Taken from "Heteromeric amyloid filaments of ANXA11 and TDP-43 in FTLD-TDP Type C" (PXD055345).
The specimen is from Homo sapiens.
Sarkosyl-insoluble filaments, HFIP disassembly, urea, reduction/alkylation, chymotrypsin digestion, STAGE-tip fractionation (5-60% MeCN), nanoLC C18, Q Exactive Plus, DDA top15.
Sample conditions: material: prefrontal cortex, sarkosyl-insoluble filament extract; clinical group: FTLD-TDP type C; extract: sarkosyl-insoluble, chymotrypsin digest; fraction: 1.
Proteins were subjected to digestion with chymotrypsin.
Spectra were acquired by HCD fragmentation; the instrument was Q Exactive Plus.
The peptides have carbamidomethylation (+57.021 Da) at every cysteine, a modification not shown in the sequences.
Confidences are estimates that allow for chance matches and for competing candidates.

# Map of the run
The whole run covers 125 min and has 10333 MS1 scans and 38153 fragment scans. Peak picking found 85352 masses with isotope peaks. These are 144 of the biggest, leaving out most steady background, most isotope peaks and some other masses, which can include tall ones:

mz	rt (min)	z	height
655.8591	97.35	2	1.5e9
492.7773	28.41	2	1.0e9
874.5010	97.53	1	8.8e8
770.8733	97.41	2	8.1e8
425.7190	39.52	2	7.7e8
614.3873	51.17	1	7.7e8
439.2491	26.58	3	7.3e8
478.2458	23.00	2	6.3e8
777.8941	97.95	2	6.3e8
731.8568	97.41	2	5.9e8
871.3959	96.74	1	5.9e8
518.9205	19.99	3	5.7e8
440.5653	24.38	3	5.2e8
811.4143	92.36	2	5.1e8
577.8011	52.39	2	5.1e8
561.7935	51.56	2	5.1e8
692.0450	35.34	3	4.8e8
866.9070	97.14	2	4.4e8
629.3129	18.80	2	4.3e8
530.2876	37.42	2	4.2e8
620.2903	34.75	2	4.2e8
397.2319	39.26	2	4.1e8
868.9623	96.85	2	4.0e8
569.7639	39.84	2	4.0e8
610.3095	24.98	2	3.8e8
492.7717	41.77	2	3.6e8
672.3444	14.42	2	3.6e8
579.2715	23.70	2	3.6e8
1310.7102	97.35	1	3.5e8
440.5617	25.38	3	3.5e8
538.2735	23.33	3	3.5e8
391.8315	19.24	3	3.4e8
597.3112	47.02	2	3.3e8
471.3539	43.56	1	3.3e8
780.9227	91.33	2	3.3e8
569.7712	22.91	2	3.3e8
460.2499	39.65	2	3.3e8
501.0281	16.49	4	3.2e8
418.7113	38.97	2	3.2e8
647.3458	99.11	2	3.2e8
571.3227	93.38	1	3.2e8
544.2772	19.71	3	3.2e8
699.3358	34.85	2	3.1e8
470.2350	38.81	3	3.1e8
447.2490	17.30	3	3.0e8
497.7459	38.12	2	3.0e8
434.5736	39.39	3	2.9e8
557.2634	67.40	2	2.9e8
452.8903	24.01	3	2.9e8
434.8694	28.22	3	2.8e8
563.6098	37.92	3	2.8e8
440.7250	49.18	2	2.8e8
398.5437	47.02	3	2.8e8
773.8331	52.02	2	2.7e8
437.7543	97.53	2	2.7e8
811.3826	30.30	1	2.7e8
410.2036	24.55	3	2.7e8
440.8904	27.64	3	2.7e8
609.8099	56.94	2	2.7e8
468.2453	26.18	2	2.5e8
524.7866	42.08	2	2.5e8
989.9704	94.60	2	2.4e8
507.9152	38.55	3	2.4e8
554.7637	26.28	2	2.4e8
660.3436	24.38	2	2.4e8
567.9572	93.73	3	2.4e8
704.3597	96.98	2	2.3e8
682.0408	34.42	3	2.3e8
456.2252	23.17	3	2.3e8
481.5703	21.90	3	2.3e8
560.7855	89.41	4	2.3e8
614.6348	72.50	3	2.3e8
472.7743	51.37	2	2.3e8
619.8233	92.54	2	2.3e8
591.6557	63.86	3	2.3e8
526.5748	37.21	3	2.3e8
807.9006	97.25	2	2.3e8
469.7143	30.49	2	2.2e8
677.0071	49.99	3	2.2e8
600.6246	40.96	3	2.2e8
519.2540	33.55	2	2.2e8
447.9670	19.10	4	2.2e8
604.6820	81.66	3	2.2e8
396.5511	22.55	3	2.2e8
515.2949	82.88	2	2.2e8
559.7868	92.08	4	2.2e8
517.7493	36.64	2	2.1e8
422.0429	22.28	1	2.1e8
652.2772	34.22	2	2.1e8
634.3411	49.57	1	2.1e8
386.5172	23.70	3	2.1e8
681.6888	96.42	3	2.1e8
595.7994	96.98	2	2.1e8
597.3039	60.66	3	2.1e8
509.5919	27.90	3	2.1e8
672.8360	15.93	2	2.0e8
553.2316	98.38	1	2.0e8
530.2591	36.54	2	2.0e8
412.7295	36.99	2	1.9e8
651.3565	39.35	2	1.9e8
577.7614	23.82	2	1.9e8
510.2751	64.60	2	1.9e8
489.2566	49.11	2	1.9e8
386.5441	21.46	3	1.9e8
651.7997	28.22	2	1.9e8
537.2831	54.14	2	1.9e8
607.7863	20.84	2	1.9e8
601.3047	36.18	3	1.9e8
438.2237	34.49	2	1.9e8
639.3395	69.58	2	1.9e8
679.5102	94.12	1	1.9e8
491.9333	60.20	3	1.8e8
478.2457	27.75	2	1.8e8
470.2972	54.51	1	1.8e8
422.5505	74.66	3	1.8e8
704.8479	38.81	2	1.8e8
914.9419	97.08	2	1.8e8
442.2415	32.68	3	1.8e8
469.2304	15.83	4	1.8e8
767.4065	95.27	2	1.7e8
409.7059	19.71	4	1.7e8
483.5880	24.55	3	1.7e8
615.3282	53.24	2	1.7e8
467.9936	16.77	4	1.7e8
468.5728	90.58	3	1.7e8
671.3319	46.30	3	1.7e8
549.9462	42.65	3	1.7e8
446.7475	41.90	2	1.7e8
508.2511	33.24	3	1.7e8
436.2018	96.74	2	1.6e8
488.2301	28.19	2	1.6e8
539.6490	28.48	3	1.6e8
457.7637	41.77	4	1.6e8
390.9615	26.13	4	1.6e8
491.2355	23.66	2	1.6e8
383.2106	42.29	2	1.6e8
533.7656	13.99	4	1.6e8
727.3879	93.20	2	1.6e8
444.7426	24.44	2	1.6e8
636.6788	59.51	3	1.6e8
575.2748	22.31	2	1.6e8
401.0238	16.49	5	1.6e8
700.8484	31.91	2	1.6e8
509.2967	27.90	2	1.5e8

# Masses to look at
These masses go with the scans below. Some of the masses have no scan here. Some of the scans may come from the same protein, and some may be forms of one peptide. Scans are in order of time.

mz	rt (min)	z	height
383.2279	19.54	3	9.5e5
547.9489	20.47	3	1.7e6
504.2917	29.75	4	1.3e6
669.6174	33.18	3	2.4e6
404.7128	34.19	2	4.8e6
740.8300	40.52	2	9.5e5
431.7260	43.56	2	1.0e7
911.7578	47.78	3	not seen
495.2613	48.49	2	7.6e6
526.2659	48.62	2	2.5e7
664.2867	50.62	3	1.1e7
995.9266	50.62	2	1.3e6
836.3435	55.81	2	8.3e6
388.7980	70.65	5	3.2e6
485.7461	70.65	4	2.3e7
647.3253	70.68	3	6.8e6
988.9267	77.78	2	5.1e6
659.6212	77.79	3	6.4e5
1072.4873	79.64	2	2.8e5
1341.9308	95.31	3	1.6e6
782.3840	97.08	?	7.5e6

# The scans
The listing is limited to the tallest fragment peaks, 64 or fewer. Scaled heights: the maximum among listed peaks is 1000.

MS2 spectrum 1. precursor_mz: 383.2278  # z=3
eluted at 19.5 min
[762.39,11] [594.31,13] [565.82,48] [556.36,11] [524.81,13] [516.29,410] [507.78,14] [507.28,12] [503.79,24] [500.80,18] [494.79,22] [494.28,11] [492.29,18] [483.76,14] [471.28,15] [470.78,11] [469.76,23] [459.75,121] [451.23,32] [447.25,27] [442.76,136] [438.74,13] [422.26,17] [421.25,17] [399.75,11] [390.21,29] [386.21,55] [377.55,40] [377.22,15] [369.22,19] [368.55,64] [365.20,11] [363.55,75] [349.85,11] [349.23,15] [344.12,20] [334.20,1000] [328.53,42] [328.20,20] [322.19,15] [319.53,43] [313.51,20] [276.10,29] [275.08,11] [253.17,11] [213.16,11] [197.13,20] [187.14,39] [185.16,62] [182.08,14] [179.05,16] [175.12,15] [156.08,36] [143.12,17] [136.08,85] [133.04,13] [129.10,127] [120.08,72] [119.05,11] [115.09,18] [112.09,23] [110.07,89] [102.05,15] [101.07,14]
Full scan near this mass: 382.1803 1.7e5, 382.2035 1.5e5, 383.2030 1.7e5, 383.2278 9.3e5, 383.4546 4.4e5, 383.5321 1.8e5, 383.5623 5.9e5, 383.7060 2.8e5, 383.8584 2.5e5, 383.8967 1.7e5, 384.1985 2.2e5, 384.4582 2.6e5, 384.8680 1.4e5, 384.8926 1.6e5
Marked peaks: 102.05 [imm. E], 112.09 [imm. R-NH3], 120.08 [imm. F], 185.16 [a2], 213.16 [b2], 322.19 [y2], 349.23 [b6 2+], 377.22 [p-H2O 3+], 377.55 [p-NH3 3+], 390.21 [y6 2+], 451.23 [y3], 459.75 [y7-NH3 2+], 516.29 [y8-NH3 2+], 762.39 [y6-NH3]
Best match: VLRTARERF [highly likely, 90%]
Source protein: Ubiquitin carboxyl-terminal hydrolase 11 (USP11, P51784)

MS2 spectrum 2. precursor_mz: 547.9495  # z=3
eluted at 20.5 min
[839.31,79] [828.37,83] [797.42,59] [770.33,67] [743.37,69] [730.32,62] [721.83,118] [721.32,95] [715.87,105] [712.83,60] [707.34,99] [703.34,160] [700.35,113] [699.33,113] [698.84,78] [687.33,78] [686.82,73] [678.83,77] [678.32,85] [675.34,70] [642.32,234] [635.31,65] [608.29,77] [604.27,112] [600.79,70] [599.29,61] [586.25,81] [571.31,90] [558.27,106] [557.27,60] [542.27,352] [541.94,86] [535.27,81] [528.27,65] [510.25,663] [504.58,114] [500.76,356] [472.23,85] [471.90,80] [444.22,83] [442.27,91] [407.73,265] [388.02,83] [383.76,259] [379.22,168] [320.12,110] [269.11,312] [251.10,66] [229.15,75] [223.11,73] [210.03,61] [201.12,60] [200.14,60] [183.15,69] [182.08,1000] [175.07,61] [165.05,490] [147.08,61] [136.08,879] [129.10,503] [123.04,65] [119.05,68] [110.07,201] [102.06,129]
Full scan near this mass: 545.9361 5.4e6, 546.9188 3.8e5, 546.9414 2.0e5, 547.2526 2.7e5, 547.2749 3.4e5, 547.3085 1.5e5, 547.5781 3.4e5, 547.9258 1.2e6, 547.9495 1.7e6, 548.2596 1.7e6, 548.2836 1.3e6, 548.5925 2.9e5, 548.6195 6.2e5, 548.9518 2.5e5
Marked peaks: 102.06 [imm. E], 229.15 [y2], 407.73 [y7 2+], 500.76 [y9 2+], 541.94 [p-H2O 3+], 542.27 [p-NH3 3+], 558.27 [y10 2+], 642.32 [b5], 698.84 [b12-NH3 2+], 699.33 [b6], 707.34 [b12 2+], 743.37 [y13 2+], 797.42 [y7-NH3], 828.37 [b7]
Best match: RQIEN[Deamidated]GESGRERPL [highly likely, 85%]
Source protein: Ubiquitin carboxyl-terminal hydrolase 11 (USP11, P51784)

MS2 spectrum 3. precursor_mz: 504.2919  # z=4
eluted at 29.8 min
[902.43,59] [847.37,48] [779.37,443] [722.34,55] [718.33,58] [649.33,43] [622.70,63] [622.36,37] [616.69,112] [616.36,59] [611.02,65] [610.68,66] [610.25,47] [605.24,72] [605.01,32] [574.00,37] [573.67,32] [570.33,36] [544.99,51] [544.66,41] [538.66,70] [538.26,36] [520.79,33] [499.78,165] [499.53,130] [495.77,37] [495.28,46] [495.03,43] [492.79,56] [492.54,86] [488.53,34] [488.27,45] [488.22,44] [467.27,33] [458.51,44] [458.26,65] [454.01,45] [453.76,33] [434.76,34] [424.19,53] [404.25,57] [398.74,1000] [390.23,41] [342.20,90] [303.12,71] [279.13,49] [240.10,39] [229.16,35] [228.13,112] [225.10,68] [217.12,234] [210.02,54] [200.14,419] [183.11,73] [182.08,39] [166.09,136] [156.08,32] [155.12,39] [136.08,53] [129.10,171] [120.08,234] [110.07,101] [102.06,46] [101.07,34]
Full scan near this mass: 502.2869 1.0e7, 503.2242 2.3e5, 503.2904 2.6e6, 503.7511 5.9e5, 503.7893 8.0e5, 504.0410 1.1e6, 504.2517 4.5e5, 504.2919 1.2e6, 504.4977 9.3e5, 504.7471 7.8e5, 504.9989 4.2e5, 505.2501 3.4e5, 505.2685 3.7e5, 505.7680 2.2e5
Marked peaks: 101.07 [imm. Q], 102.06 [imm. E], 110.07 [imm. H], 120.08 [imm. F], 166.09 [y1], 499.53 [p-NH3 4+], 499.78 [p-NH3 4+ iso1], 520.79 [b8 2+], 544.66 [b13 3+], 544.99 [b13 3+ iso1], 570.33 [b9 2+], 573.67 [b14 3+], 574.00 [b14 3+ iso1], 616.36 [b15 3+], 616.69 [b15 3+ iso1]
Best match: LEERRVKEVVKKHSQF at M+2 [about even, 60%]
Source protein: Heat shock protein HSP 90-beta (HSP90AB1, P08238) (or a close relative), if the peptide is right

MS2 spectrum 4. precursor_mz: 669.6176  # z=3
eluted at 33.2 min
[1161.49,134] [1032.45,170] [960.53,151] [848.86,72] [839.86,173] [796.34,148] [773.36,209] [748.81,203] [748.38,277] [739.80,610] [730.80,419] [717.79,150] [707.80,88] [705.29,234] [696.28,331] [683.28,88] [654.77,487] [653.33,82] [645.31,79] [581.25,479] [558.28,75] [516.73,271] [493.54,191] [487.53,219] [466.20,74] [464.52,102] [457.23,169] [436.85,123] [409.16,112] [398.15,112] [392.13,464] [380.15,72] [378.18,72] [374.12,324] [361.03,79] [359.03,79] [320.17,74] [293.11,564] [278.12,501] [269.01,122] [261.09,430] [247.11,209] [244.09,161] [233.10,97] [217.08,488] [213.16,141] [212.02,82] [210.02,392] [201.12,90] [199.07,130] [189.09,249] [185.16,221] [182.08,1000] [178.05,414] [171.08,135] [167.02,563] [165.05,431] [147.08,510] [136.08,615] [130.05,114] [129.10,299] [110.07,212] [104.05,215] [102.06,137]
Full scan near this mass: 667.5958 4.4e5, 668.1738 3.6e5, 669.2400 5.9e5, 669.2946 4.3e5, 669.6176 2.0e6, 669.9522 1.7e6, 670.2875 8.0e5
Marked peaks: 102.06 [imm. E], 104.05 [imm. M], 110.07 [imm. H], 136.08 [imm. Y], 171.08 [TS-H2O internal], 182.08 [y1], 189.09 [TS internal], 199.07 [SE-H2O internal], 201.12 [SL internal], 217.08 [SE internal], 293.11 [y2-H2O], 320.17 [b2], 378.18 [b6-H2O 2+], 380.15 [y3-H2O], 398.15 [y3], 457.23 [b3], 516.73 [b9 2+], 558.28 [b4], 581.25 [b10 2+], 645.31 [b5], 654.77 [b11 2+], 696.28 [b12-H2O 2+], 705.29 [b12 2+], 739.80 [b13-H2O 2+], 748.81 [b13 2+], 773.36 [b6], 796.34 [b14-H2O 2+], 839.86 [b15-H2O 2+], 848.86 [b15 2+], 1032.45 [b9], 1161.49 [b10]
Best match: RYHTSQSGDEM[Oxidation]TSLSEY [almost certain, 99%]
Source protein: Heat shock protein HSP 90-beta (HSP90AB1, P08238)

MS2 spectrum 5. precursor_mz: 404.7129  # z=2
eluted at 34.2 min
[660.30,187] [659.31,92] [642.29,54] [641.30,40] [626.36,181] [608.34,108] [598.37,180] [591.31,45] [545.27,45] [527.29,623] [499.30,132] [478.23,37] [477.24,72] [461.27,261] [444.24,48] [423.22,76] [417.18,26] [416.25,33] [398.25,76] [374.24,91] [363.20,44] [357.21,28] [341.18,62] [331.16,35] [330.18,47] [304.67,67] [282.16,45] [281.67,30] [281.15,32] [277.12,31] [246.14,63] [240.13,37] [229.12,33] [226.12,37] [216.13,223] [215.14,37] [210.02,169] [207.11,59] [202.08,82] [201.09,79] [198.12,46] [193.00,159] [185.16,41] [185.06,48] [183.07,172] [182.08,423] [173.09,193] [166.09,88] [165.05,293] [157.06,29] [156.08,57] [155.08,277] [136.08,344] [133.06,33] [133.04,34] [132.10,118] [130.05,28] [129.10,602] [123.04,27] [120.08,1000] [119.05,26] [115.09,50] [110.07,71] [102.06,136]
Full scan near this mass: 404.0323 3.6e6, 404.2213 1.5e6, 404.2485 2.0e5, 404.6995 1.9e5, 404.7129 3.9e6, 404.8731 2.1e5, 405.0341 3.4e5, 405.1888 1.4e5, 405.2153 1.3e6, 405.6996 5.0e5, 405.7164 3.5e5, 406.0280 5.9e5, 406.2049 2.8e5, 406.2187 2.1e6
Marked peaks: 102.06 [a1], 120.08 [imm. F], 132.10 [y1], 173.09 [a2], 183.07 [b2-H2O], 201.09 [b2], 229.12 [y2-NH3], 246.14 [y2], 304.67 [y5 2+], 330.18 [SKN internal], 357.21 [y3-NH3], 363.20 [FSK internal], 374.24 [y3], 417.18 [b4-H2O], 444.24 [y4-NH3], 461.27 [y4], 477.24 [FSKN internal], 545.27 [b5-H2O], 591.31 [y5-NH3], 608.34 [y5], 659.31 [b6-H2O], 660.30 [b6-NH3]
Best match: EAFSKNL [highly likely, 95%]
Source protein: Heat shock protein HSP 90-beta (HSP90AB1, P08238)

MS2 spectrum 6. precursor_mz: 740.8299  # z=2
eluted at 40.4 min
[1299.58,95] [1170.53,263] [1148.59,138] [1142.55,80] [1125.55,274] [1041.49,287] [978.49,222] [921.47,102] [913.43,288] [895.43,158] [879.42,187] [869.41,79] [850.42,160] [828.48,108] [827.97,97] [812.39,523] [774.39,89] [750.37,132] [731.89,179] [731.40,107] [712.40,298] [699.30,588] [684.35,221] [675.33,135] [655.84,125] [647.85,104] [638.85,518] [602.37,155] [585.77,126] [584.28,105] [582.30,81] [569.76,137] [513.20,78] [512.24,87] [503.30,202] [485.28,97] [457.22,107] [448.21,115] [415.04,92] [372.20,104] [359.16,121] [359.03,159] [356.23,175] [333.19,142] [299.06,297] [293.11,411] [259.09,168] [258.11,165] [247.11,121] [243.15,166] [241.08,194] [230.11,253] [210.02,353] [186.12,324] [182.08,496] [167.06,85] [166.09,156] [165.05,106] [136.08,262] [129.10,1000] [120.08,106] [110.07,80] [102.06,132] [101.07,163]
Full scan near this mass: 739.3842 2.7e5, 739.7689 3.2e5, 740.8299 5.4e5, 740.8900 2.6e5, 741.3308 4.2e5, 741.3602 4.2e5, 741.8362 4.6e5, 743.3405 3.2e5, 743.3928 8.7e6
Marked peaks: 101.07 [imm. Q], 102.06 [imm. E], 136.08 [imm. Y], 182.08 [y1], 293.11 [y2-H2O], 359.16 [TQE internal], 372.20 [b3], 448.21 [b8-H2O 2+], 457.22 [b8 2+], 512.24 [b9-H2O 2+], 584.28 [b5], 585.77 [b10 2+], 699.30 [b6], 812.39 [b7], 895.43 [b8-H2O], 913.43 [b8], 1041.49 [b9], 1170.53 [b10], 1299.58 [b11]
Best match: TRNPDDITQEEY [almost certain, 99%]
Source protein: Heat shock protein HSP 90-beta (HSP90AB1, P08238)
Likely co-fragmented peptide: IGGKFVESKSDKW (2+), giving 333.19 [y2], 356.23 [b4], 503.30 [b5], 602.37 [b6], 731.40 [b7], 750.37 [y6], 879.42 [y7], 978.49 [y8], 1125.55 [y9], 1148.59 [b11]

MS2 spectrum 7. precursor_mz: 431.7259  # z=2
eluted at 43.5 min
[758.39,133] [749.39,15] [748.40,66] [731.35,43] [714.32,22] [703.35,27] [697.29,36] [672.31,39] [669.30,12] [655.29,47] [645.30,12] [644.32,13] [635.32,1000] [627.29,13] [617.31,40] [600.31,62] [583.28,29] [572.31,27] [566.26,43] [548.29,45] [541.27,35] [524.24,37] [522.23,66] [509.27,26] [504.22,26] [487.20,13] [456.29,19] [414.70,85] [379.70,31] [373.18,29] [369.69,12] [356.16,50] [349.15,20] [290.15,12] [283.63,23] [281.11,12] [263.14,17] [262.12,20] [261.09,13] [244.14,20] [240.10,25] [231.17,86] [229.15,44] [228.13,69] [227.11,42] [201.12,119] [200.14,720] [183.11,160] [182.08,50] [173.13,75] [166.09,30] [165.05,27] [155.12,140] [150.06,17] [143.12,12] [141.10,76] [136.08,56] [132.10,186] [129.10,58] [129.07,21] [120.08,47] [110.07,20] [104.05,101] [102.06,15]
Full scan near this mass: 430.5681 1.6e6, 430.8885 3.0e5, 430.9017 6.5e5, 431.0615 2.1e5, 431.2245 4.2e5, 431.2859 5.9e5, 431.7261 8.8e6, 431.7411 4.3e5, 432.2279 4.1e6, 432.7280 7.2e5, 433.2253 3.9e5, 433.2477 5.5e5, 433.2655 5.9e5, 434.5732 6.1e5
Marked peaks: 102.06 [imm. E], 104.05 [imm. M], 132.10 [y1], 173.13 [IS-CO internal], 183.11 [IS-H2O internal], 200.14 [a2], 201.12 [IS internal], 228.13 [b2], 244.14 [SR internal], 261.09 [EM internal], 263.14 [y2], 373.18 [SRE internal], 504.22 [SREM internal], 548.29 [y4], 572.31 [a5], 583.28 [b5-NH3], 600.31 [b5], 617.31 [y5-H2O], 635.32 [y5], 714.32 [b6-NH3], 731.35 [b6], 748.40 [y6]
Best match: NISREML [almost certain, 98%]
Source protein: Heat shock protein HSP 90-beta (HSP90AB1, P08238) (or a close relative)

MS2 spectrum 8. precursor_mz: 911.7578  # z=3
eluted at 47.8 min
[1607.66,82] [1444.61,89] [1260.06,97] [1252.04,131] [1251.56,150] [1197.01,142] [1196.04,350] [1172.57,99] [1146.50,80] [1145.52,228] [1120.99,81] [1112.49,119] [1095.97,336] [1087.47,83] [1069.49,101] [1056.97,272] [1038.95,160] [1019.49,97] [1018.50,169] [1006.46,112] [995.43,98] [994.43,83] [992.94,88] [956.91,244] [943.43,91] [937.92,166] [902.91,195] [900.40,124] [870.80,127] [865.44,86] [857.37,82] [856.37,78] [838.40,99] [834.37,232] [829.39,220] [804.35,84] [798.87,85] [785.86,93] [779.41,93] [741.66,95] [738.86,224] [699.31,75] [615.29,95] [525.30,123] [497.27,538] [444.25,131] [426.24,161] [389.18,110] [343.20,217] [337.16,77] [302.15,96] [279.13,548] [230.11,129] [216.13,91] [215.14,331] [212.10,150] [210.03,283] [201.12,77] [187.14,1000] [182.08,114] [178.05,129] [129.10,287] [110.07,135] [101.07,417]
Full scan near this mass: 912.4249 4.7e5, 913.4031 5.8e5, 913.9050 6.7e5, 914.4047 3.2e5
Marked peaks: 101.07 [imm. Q], 110.07 [imm. H], 182.08 [y1], 187.14 [a2], 201.12 [TV internal], 212.10 [QT-H2O internal], 215.14 [b2], 230.11 [QT internal], 279.13 [y2], 337.16 [HAQ internal], 343.20 [b3], 389.18 [y3-H2O], 426.24 [b4-H2O], 444.25 [b4], 525.30 [b5-H2O], 615.29 [y5], 738.86 [b14 2+], 900.40 [y16-H2O 2+], 937.92 [y17 2+], 995.43 [y18 2+], 1038.95 [y19 2+], 1069.49 [y9], 1087.47 [b11-NH3], 1095.97 [y20 2+], 1145.52 [y21 2+], 1196.04 [y22 2+], 1251.56 [y23-NH3 2+], 1260.06 [y23 2+]
Best match: TLQTVNSN[Deamidated]GTSDRTTSPEEVHAQPY [almost certain, 98%]
Source protein: Ubiquitin carboxyl-terminal hydrolase 11 (USP11, P51784)

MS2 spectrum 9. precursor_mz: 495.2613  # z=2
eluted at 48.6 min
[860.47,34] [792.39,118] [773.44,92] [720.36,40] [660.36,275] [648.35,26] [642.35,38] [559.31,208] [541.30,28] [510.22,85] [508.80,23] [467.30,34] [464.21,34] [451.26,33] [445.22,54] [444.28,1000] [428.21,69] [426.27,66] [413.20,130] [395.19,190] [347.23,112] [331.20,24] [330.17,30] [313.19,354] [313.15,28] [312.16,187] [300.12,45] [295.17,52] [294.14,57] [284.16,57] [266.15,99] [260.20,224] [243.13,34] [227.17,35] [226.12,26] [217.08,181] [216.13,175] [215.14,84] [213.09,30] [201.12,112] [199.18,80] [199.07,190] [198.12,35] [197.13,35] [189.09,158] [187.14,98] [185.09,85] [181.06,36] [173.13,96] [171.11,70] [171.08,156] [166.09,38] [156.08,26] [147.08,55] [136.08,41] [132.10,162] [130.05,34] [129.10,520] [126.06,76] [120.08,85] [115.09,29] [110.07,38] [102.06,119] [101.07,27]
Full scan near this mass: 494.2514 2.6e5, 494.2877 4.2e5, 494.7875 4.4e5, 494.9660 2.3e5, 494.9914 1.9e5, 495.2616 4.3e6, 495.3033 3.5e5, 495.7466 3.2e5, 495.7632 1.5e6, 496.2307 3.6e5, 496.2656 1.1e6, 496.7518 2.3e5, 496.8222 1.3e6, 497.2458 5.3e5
Marked peaks: 102.06 [a1], 132.10 [y1], 173.13 [SL-CO internal], 185.09 [PS internal], 187.14 [LT-CO internal], 189.09 [a2], 197.13 [LT-H2O internal], 198.12 [SK-H2O internal], 199.07 [b2-H2O], 201.12 [SL internal], 213.09 [DP internal], 215.14 [LT internal], 216.13 [SK internal], 217.08 [b2], 260.20 [y2], 300.12 [DPS internal], 312.16 [b3-H2O], 313.19 [PSK internal], 330.17 [b3], 347.23 [y3], 413.20 [b4-H2O], 426.27 [y4-H2O], 428.21 [DPSK internal], 444.28 [y4], 541.30 [y5-H2O], 559.31 [y5], 642.35 [y6-H2O], 660.36 [y6], 773.44 [y7], 860.47 [y8]
Best match: ESLTDPSKL [almost certain, 99%]
Source protein: Heat shock protein HSP 90-beta (HSP90AB1, P08238) (or a close relative)

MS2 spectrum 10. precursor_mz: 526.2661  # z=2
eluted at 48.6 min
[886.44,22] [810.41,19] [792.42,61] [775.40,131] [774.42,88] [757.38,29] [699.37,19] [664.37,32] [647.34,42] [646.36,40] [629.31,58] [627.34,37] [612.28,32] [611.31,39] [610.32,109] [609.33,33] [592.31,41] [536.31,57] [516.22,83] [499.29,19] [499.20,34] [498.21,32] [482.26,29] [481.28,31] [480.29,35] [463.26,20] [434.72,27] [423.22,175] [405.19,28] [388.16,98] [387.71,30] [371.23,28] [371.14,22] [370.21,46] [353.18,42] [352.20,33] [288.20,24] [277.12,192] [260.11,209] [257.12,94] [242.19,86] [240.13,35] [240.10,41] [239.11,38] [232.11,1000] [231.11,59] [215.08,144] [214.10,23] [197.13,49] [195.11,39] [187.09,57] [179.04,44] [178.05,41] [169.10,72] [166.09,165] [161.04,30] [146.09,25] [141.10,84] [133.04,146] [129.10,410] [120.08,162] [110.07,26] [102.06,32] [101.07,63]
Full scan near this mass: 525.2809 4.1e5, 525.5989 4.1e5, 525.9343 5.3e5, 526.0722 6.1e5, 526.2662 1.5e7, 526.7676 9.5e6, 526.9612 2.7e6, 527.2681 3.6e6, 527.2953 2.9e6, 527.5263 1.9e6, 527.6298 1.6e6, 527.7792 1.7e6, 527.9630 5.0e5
Marked peaks: 101.07 [imm. Q], 102.06 [imm. E], 120.08 [imm. F], 133.04 [a1], 166.09 [y1], 232.11 [a2], 242.19 [LK internal], 257.12 [QQ internal], 260.11 [b2], 277.12 [y2-H2O], 370.21 [QQL internal], 371.14 [b3-NH3], 371.23 [LKE internal], 387.71 [y6-H2O 2+], 388.16 [b3], 423.22 [y3], 434.72 [b7-H2O 2+], 498.21 [b4-H2O], 499.20 [b4-NH3], 499.29 [QLKE internal], 516.22 [b4], 536.31 [y4], 612.28 [b5-NH3], 629.31 [b5], 646.36 [y5-H2O], 647.34 [y5-NH3], 664.37 [y5], 774.42 [y6-H2O], 775.40 [y6-NH3], 792.42 [y6], 886.44 [b7]
Best match: CVQQLKEF [almost certain, 99%]
Source protein: Heat shock protein HSP 90-beta (HSP90AB1, P08238) (or a close relative)

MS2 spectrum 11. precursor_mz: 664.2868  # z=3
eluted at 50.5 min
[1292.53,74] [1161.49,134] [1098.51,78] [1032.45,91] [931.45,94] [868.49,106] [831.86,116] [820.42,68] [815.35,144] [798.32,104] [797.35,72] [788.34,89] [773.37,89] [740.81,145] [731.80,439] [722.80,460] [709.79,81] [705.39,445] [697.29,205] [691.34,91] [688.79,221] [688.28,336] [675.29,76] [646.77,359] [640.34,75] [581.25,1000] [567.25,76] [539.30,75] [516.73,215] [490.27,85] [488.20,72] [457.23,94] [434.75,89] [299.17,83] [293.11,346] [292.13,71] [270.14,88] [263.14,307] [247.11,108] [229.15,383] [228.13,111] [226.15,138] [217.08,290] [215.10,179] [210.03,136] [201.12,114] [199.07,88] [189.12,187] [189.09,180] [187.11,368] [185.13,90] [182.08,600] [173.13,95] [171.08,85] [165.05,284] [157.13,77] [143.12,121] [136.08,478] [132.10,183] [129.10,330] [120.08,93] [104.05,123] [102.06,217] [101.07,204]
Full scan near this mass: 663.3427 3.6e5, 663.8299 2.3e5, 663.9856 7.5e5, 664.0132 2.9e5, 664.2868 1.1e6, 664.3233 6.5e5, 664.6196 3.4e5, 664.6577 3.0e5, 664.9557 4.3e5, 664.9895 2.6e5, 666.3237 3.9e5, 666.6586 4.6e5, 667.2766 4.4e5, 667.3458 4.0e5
Compared with scan 4, the neutral mass is about 15.99 Da lighter. Shared peaks include that scan's b3, b6, b9, b9 2+, b10, b10 2+ and y1. Shifted by that mass, divided by the ion's charge: scan 4's b11 2+ to 646.77, b12 2+ to 697.29, b13 2+ to 740.81.
Marked peaks: 101.07 [imm. Q], 102.06 [imm. E], 104.05 [imm. M], 136.08 [imm. Y], 171.08 [TS-H2O internal], 173.13 [SL-CO internal], 182.08 [y1], 189.09 [TS internal], 199.07 [SE-H2O internal], 201.12 [SL internal], 217.08 [SE internal], 293.11 [y2-H2O], 457.23 [b3], 516.73 [b9 2+], 581.25 [b10 2+], 646.77 [b11 2+], 697.29 [b12 2+], 731.80 [b13-H2O 2+], 740.81 [b13 2+], 773.37 [b6], 788.34 [b14-H2O 2+], 797.35 [b14 2+], 831.86 [b15-H2O 2+], 1032.45 [b9], 1161.49 [b10], 1292.53 [b11]
Best match: RYHTSQSGDEMTSLSEY [almost certain, 99%]
Source protein: Heat shock protein HSP 90-beta (HSP90AB1, P08238)

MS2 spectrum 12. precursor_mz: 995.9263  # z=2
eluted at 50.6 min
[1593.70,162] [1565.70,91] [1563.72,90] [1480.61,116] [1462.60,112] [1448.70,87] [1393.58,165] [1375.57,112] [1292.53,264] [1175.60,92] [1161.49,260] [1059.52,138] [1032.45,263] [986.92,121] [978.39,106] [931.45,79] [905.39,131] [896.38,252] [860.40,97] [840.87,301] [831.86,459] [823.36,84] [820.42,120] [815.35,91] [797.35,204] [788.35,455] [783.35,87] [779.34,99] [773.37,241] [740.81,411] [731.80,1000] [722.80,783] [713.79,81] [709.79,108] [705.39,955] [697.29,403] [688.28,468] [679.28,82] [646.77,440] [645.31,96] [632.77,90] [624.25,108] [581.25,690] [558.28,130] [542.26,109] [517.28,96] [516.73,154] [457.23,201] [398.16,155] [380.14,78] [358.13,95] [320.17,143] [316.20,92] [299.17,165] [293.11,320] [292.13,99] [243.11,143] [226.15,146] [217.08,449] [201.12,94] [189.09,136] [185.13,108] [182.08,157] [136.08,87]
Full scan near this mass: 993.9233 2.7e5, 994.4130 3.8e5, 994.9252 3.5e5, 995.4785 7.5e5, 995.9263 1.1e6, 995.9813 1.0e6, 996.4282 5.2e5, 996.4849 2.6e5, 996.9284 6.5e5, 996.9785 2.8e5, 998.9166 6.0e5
Same neutral mass as scan 11, in a different charge state and at about the same time. Shared peaks include scan 11's b10, b10 2+, b11, b11 2+, b12 2+, b13 2+, b14 2+ and y1.
Marked peaks: 136.08 [imm. Y], 182.08 [y1], 189.09 [TS internal], 201.12 [SL internal], 217.08 [SE internal], 293.11 [y2-H2O], 320.17 [b2], 380.14 [y3-H2O], 398.16 [y3], 457.23 [b3], 516.73 [b9 2+], 558.28 [b4], 581.25 [b10 2+], 645.31 [b5], 646.77 [b11 2+], 688.28 [b12-H2O 2+], 697.29 [b12 2+], 731.80 [b13-H2O 2+], 740.81 [b13 2+], 773.37 [b6], 788.35 [b14-H2O 2+], 797.35 [b14 2+], 831.86 [b15-H2O 2+], 840.87 [b15 2+], 860.40 [b7], 896.38 [b16-H2O 2+], 905.39 [b16 2+], 986.92 [p-H2O 2+], 1032.45 [b9], 1161.49 [b10], 1292.53 [b11], 1375.57 [b12-H2O], 1393.58 [b12], 1462.60 [b13-H2O], 1480.61 [b13], 1565.70 [a14], 1593.70 [b14]
Best match: RYHTSQSGDEMTSLSEY [almost certain, 99%]
Source protein: Heat shock protein HSP 90-beta (HSP90AB1, P08238)
Likely co-fragmented peptide: LANQDSGEVQQDPKYQGL (2+), giving 185.13 [b2], 299.17 [b3], 542.26 [b5], 705.39 [y6], 815.35 [b8], 820.42 [y7], 1175.60 [y10], 1448.70 [y13], 1563.72 [y14]

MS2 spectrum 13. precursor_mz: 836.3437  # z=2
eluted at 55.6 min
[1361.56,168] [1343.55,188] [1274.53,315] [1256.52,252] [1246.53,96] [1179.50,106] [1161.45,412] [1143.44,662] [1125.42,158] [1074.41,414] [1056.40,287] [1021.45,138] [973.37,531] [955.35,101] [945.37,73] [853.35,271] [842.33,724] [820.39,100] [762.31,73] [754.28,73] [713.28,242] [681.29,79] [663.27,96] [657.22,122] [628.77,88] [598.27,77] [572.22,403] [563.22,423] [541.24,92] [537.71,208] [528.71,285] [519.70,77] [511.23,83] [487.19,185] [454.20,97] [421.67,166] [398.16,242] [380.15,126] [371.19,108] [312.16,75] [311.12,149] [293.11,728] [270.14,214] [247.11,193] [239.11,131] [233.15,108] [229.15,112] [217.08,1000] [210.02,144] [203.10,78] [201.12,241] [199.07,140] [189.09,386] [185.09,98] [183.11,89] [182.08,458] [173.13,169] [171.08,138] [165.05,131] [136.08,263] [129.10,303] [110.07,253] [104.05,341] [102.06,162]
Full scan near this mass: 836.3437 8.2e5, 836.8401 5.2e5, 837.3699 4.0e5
Against scan 12, the neutral mass is about 319.17 Da lighter. Recurring here: that scan's y1 and y3. Shifted by that mass: scan 12's b4 to 239.11 (b2 here), b6 to 454.20 (b4 here), b7 to 541.24 (b5 here), b9 to 713.28 (b7 here), b10 to 842.33 (b8 here).
Marked peaks: 102.06 [imm. E], 104.05 [imm. M], 110.07 [imm. H], 136.08 [imm. Y], 171.08 [TS-H2O internal], 173.13 [SL-CO internal], 182.08 [y1], 183.11 [SL-H2O internal], 189.09 [TS internal], 199.07 [SE-H2O internal], 201.12 [SL internal], 217.08 [SE internal], 239.11 [b2], 293.11 [y2-H2O], 311.12 [y2], 380.15 [y3-H2O], 398.16 [y3], 421.67 [b8 2+], 454.20 [b4], 487.19 [b9 2+], 511.23 [y4], 528.71 [b10-H2O 2+], 537.71 [b10 2+], 541.24 [b5], 572.22 [b11-H2O 2+], 628.77 [b12-H2O 2+], 681.29 [b13 2+], 713.28 [b7], 842.33 [b8], 945.37 [a9], 955.35 [b9-H2O], 973.37 [b9], 1056.40 [b10-H2O], 1074.41 [b10], 1143.44 [b11-H2O], 1161.45 [b11], 1246.53 [a12], 1256.52 [b12-H2O], 1274.53 [b12], 1343.55 [b13-H2O], 1361.56 [b13]
Best match: HTSQSGDEMTSLSEY [highly likely, 90%]; or HTSQSDGEMTSLSEY [less likely, 10%]
The peaks leave doubt about the order of one residue pair.
Source protein: Heat shock protein HSP 90-beta (HSP90AB1, P08238)
Likely co-fragmented peptide: VPHDGTMDPAGTCTTL (2+), giving 233.15 [y2], 820.39 [y8], 853.35 [b8], 1021.45 [b10], 1179.50 [b12]

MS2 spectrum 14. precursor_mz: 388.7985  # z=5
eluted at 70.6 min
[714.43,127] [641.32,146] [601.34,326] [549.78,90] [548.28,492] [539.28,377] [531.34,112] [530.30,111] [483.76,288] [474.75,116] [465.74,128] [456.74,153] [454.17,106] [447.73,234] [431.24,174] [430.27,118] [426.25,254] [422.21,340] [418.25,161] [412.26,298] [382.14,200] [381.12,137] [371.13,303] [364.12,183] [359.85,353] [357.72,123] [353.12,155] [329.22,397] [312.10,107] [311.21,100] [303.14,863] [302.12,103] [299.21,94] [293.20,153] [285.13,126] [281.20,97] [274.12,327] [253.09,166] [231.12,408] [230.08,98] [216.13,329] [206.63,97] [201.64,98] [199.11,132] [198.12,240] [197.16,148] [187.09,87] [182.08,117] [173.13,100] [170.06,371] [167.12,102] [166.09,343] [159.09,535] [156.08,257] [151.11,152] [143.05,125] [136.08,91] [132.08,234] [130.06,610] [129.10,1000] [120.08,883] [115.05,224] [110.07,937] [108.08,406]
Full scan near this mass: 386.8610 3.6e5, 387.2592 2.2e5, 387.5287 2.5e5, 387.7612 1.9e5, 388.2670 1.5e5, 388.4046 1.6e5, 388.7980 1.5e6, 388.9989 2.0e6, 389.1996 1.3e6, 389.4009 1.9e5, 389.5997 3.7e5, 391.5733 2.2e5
Marked peaks: 110.07 [imm. H], 120.08 [imm. F], 159.09 [imm. W], 166.09 [y1], 198.12 [b2-H2O], 199.11 [b2-NH3], 206.63 [b4-H2O 2+], 216.13 [b2], 230.08 [ND internal], 253.09 [DH internal], 274.12 [DW-CO internal], 285.13 [y2-H2O], 299.21 [AVK internal], 302.12 [DW internal], 303.14 [y2], 311.21 [b3-H2O], 329.22 [b3], 357.72 [y6 2+], 364.12 [EDH-H2O internal], 382.14 [EDH internal], 412.26 [b4-H2O], 426.25 [y7 2+], 430.27 [b4], 431.24 [y3], 474.75 [y8-H2O 2+], 483.76 [y8 2+], 530.30 [y4], 539.28 [y9-H2O 2+], 548.28 [y9 2+], 601.34 [y5], 641.32 [y10 2+], 714.43 [y6]
Best match: KSLTNDWEDHLAVKHF [almost certain, 99%]
Source protein: Heat shock protein HSP 90-beta (HSP90AB1, P08238) (or a close relative)

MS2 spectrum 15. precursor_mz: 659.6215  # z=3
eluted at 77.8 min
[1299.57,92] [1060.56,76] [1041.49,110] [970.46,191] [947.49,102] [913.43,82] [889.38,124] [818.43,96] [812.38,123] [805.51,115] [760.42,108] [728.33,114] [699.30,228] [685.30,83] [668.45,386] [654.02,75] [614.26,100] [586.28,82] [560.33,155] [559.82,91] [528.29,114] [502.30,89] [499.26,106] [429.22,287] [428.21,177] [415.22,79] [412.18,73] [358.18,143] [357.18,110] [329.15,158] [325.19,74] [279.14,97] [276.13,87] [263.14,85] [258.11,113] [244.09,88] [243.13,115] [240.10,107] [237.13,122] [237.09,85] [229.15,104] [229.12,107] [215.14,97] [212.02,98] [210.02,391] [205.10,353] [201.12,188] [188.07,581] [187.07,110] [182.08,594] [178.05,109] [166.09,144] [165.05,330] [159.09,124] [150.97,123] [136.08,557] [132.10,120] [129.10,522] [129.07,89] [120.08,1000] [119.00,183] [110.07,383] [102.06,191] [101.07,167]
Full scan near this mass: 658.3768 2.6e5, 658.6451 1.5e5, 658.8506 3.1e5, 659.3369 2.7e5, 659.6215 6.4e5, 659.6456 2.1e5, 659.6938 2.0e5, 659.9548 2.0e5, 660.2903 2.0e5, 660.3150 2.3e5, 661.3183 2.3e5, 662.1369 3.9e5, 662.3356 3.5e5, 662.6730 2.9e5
Compared with scan 6, this peptide measures about 496.20 Da heavier. Recurring here: scan 6's b6, b7, b8, b9, b11 and y1.
Marked peaks: 101.07 [imm. Q], 102.06 [imm. E], 120.08 [imm. F], 136.08 [imm. Y], 182.08 [y1], 329.15 [y2], 699.30 [b6], 812.38 [b7], 889.38 [b15-H2O 2+], 913.43 [b8], 1041.49 [b9], 1299.57 [b11]
Best match: TRNPDDITQEEYGEFY [highly likely, 90%]
Source protein: Heat shock protein HSP 90-beta (HSP90AB1, P08238)

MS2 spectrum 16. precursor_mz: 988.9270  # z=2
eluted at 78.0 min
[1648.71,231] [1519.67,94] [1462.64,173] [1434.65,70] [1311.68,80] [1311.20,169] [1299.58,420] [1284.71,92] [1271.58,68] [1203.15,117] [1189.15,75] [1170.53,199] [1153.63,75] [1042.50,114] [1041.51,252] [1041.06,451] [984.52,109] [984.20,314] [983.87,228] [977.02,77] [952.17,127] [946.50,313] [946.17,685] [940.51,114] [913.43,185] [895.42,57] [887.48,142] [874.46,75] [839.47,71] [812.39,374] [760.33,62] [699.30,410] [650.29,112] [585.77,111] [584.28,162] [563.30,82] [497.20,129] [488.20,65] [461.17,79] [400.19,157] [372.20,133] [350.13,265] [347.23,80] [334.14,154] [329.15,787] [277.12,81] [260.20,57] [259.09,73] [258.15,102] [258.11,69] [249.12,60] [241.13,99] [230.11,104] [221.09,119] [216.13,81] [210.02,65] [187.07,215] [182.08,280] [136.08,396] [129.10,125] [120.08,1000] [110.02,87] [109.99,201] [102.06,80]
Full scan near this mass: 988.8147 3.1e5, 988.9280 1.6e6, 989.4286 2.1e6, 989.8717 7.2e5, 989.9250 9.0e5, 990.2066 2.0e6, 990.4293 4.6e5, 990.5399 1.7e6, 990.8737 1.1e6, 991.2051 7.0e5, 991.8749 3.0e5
Same neutral mass as scan 15, at another charge and at about the same time. The peaks in common include that scan's b6, b7, b8, b11, y1 and y2.
Marked peaks: 102.06 [imm. E], 120.08 [imm. F], 136.08 [imm. Y], 182.08 [y1], 187.07 [GE internal], 221.09 [YG internal], 230.11 [TQ internal], 241.13 [b2-NH3], 249.12 [EF-CO internal], 258.11 [QE internal], 258.15 [b2], 277.12 [EF internal], 329.15 [y2], 334.14 [GEF internal], 350.13 [EYG internal], 372.20 [b3], 488.20 [TQEE internal], 497.20 [y4-H2O], 584.28 [b5], 585.77 [b10 2+], 650.29 [b11 2+], 699.30 [b6], 760.33 [b13 2+], 812.39 [b7], 895.42 [b8-H2O], 913.43 [b8], 1170.53 [b10], 1271.58 [a11], 1299.58 [b11], 1434.65 [a12], 1462.64 [b12], 1519.67 [b13], 1648.71 [b14]
Best match: TRNPDDITQEEYGEFY [almost certain, 99%]
Source protein: Heat shock protein HSP 90-beta (HSP90AB1, P08238)
Likely co-fragmented peptide: RQDGVLAVTCAQEGVIRVKPQVSESKL (3+), giving 260.20 [y2], 347.23 [y3], 400.19 [b3], 563.30 [y5], 839.47 [b8], 887.48 [y8]

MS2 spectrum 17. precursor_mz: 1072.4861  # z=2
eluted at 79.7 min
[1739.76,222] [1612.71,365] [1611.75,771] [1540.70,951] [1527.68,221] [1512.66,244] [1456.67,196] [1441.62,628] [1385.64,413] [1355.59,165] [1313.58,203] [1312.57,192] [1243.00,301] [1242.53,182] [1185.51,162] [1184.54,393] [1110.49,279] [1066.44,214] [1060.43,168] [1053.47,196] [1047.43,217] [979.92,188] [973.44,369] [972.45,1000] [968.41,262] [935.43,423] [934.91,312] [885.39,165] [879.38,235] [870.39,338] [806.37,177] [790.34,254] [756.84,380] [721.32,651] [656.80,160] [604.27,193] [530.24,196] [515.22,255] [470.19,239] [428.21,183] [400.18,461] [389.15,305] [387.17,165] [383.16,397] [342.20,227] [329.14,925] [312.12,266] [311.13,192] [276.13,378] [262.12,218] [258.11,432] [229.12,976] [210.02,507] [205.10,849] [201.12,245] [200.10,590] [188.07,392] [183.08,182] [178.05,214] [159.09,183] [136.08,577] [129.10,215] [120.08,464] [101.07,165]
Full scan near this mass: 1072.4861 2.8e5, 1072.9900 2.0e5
Marked peaks: 101.07 [imm. Q], 159.09 [imm. W], 200.10 [AQ internal], 201.12 [a2], 205.10 [y1], 229.12 [b2], 258.11 [QE internal], 276.13 [y2], 311.13 [AQE-H2O internal], 329.14 [AQE internal], 342.20 [b3], 387.17 [y3-H2O], 389.15 [LCD internal], 400.18 [AQEA internal], 428.21 [QEVA internal], 470.19 [PDQE internal], 515.22 [y4-H2O], 604.27 [y5], 656.80 [b12 2+], 721.32 [b13 2+], 806.37 [b15 2+], 934.91 [b17 2+], 972.45 [b9], 1184.54 [b11], 1385.64 [y12], 1441.62 [b13], 1456.67 [y13], 1540.70 [b14], 1611.75 [b15]
Best match: VELCDAAGRPDQEVAQEAW [almost certain, 99%]
Source protein: Ubiquitin carboxyl-terminal hydrolase 11 (USP11, P51784)

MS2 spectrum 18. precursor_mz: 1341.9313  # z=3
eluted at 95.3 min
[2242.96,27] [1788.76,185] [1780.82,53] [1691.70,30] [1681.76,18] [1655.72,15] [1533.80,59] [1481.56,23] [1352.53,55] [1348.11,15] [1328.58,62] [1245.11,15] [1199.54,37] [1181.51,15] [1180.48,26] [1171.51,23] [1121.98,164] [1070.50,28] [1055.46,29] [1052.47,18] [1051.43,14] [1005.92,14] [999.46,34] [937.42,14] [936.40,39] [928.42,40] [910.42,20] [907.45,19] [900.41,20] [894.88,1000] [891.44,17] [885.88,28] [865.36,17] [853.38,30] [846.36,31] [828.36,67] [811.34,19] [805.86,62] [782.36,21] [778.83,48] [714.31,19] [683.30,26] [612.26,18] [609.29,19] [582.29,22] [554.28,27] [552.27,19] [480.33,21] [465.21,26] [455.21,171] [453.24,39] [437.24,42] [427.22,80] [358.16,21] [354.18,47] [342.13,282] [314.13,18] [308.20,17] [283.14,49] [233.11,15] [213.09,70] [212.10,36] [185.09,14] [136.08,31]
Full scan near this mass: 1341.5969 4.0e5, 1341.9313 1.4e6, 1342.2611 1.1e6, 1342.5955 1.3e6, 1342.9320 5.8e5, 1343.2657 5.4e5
Marked peaks: 185.09 [PD-CO internal], 212.10 [PN internal], 213.09 [PD internal], 233.11 [y2], 283.14 [PNA internal], 308.20 [IPP internal], 342.13 [PDE internal], 354.18 [PNAA internal], 358.16 [IDE internal], 437.24 [EIPP internal], 453.24 [PNAAV internal], 455.21 [PDEI internal], 552.27 [PDEIP internal], 609.29 [PPLEGD internal], 811.34 [b8-H2O], 846.36 [y15 2+], 865.36 [y7], 885.88 [y16-H2O 2+], 894.88 [y16 2+], 910.42 [b9-H2O], 928.42 [b9], 936.40 [y8], 999.46 [b10], 1051.43 [y9], 1070.50 [b11], 1121.98 [y20 2+], 1171.51 [y21 2+], 1180.48 [y10], 1199.54 [b12], 1328.58 [b13], 1348.11 [y25 2+], 1352.53 [y12], 1481.56 [y13], 1681.76 [b17], 1691.70 [y15], 1780.82 [b18], 1788.76 [y16], 2242.96 [y20]
Best match: GLGIDEDEVAAEEPNAAVPDEIPPLEGDEDASRMEEVD at M+1 [highly likely, 90%]
Source protein: Heat shock protein HSP 90-beta (HSP90AB1, P08238)

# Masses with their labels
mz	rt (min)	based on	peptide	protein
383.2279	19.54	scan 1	VLRTARERF	USP11
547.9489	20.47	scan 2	RQIEN[Deamidated]GESGRERPL	USP11
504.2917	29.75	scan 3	LEERRVKEVVKKHSQF at M+2 (uncertain)	HSP90AB1 (or a close relative), if the peptide is right
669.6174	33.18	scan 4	RYHTSQSGDEM[Oxidation]TSLSEY	HSP90AB1
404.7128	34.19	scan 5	EAFSKNL	HSP90AB1
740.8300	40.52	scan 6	TRNPDDITQEEY	HSP90AB1
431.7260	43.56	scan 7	NISREML	HSP90AB1 (or a close relative)
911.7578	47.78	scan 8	TLQTVNSN[Deamidated]GTSDRTTSPEEVHAQPY	USP11
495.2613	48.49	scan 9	ESLTDPSKL	HSP90AB1 (or a close relative)
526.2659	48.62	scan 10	CVQQLKEF	HSP90AB1 (or a close relative)
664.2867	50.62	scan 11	RYHTSQSGDEMTSLSEY	HSP90AB1
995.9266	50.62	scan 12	RYHTSQSGDEMTSLSEY	HSP90AB1
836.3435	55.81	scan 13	HTSQSGDEMTSLSEY	HSP90AB1
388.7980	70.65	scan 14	KSLTNDWEDHLAVKHF	HSP90AB1 (or a close relative)
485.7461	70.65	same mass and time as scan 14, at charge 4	KSLTNDWEDHLAVKHF	HSP90AB1 (or a close relative)
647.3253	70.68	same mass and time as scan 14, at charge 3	KSLTNDWEDHLAVKHF	HSP90AB1 (or a close relative)
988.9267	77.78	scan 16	TRNPDDITQEEYGEFY	HSP90AB1
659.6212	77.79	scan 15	TRNPDDITQEEYGEFY	HSP90AB1
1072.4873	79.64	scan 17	VELCDAAGRPDQEVAQEAW	USP11
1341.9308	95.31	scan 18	GLGIDEDEVAAEEPNAAVPDEIPPLEGDEDASRMEEVD at M+1	HSP90AB1
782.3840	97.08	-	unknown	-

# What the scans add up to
- Scans 1, 2, 8 and 17: 4 peptides of Ubiquitin carboxyl-terminal hydrolase 11 (USP11, P51784). These scans cover residues 83-96, 224-232, 425-443 and 718-742 of its 963 residues.
- Scans 4, 5, 6, 7, 9, 10, 11, 12, 13, 14, 15, 16 and 18: 10 peptides of Heat shock protein HSP 90-beta (HSP90AB1, P08238). These scans cover residues 57-65, 290-321, 389-395, 431-437, 456-472, 521-528 and 687-724 of its 724 residues. 4 of the peptides could also come from a close relative. Scan 3 may belong here too.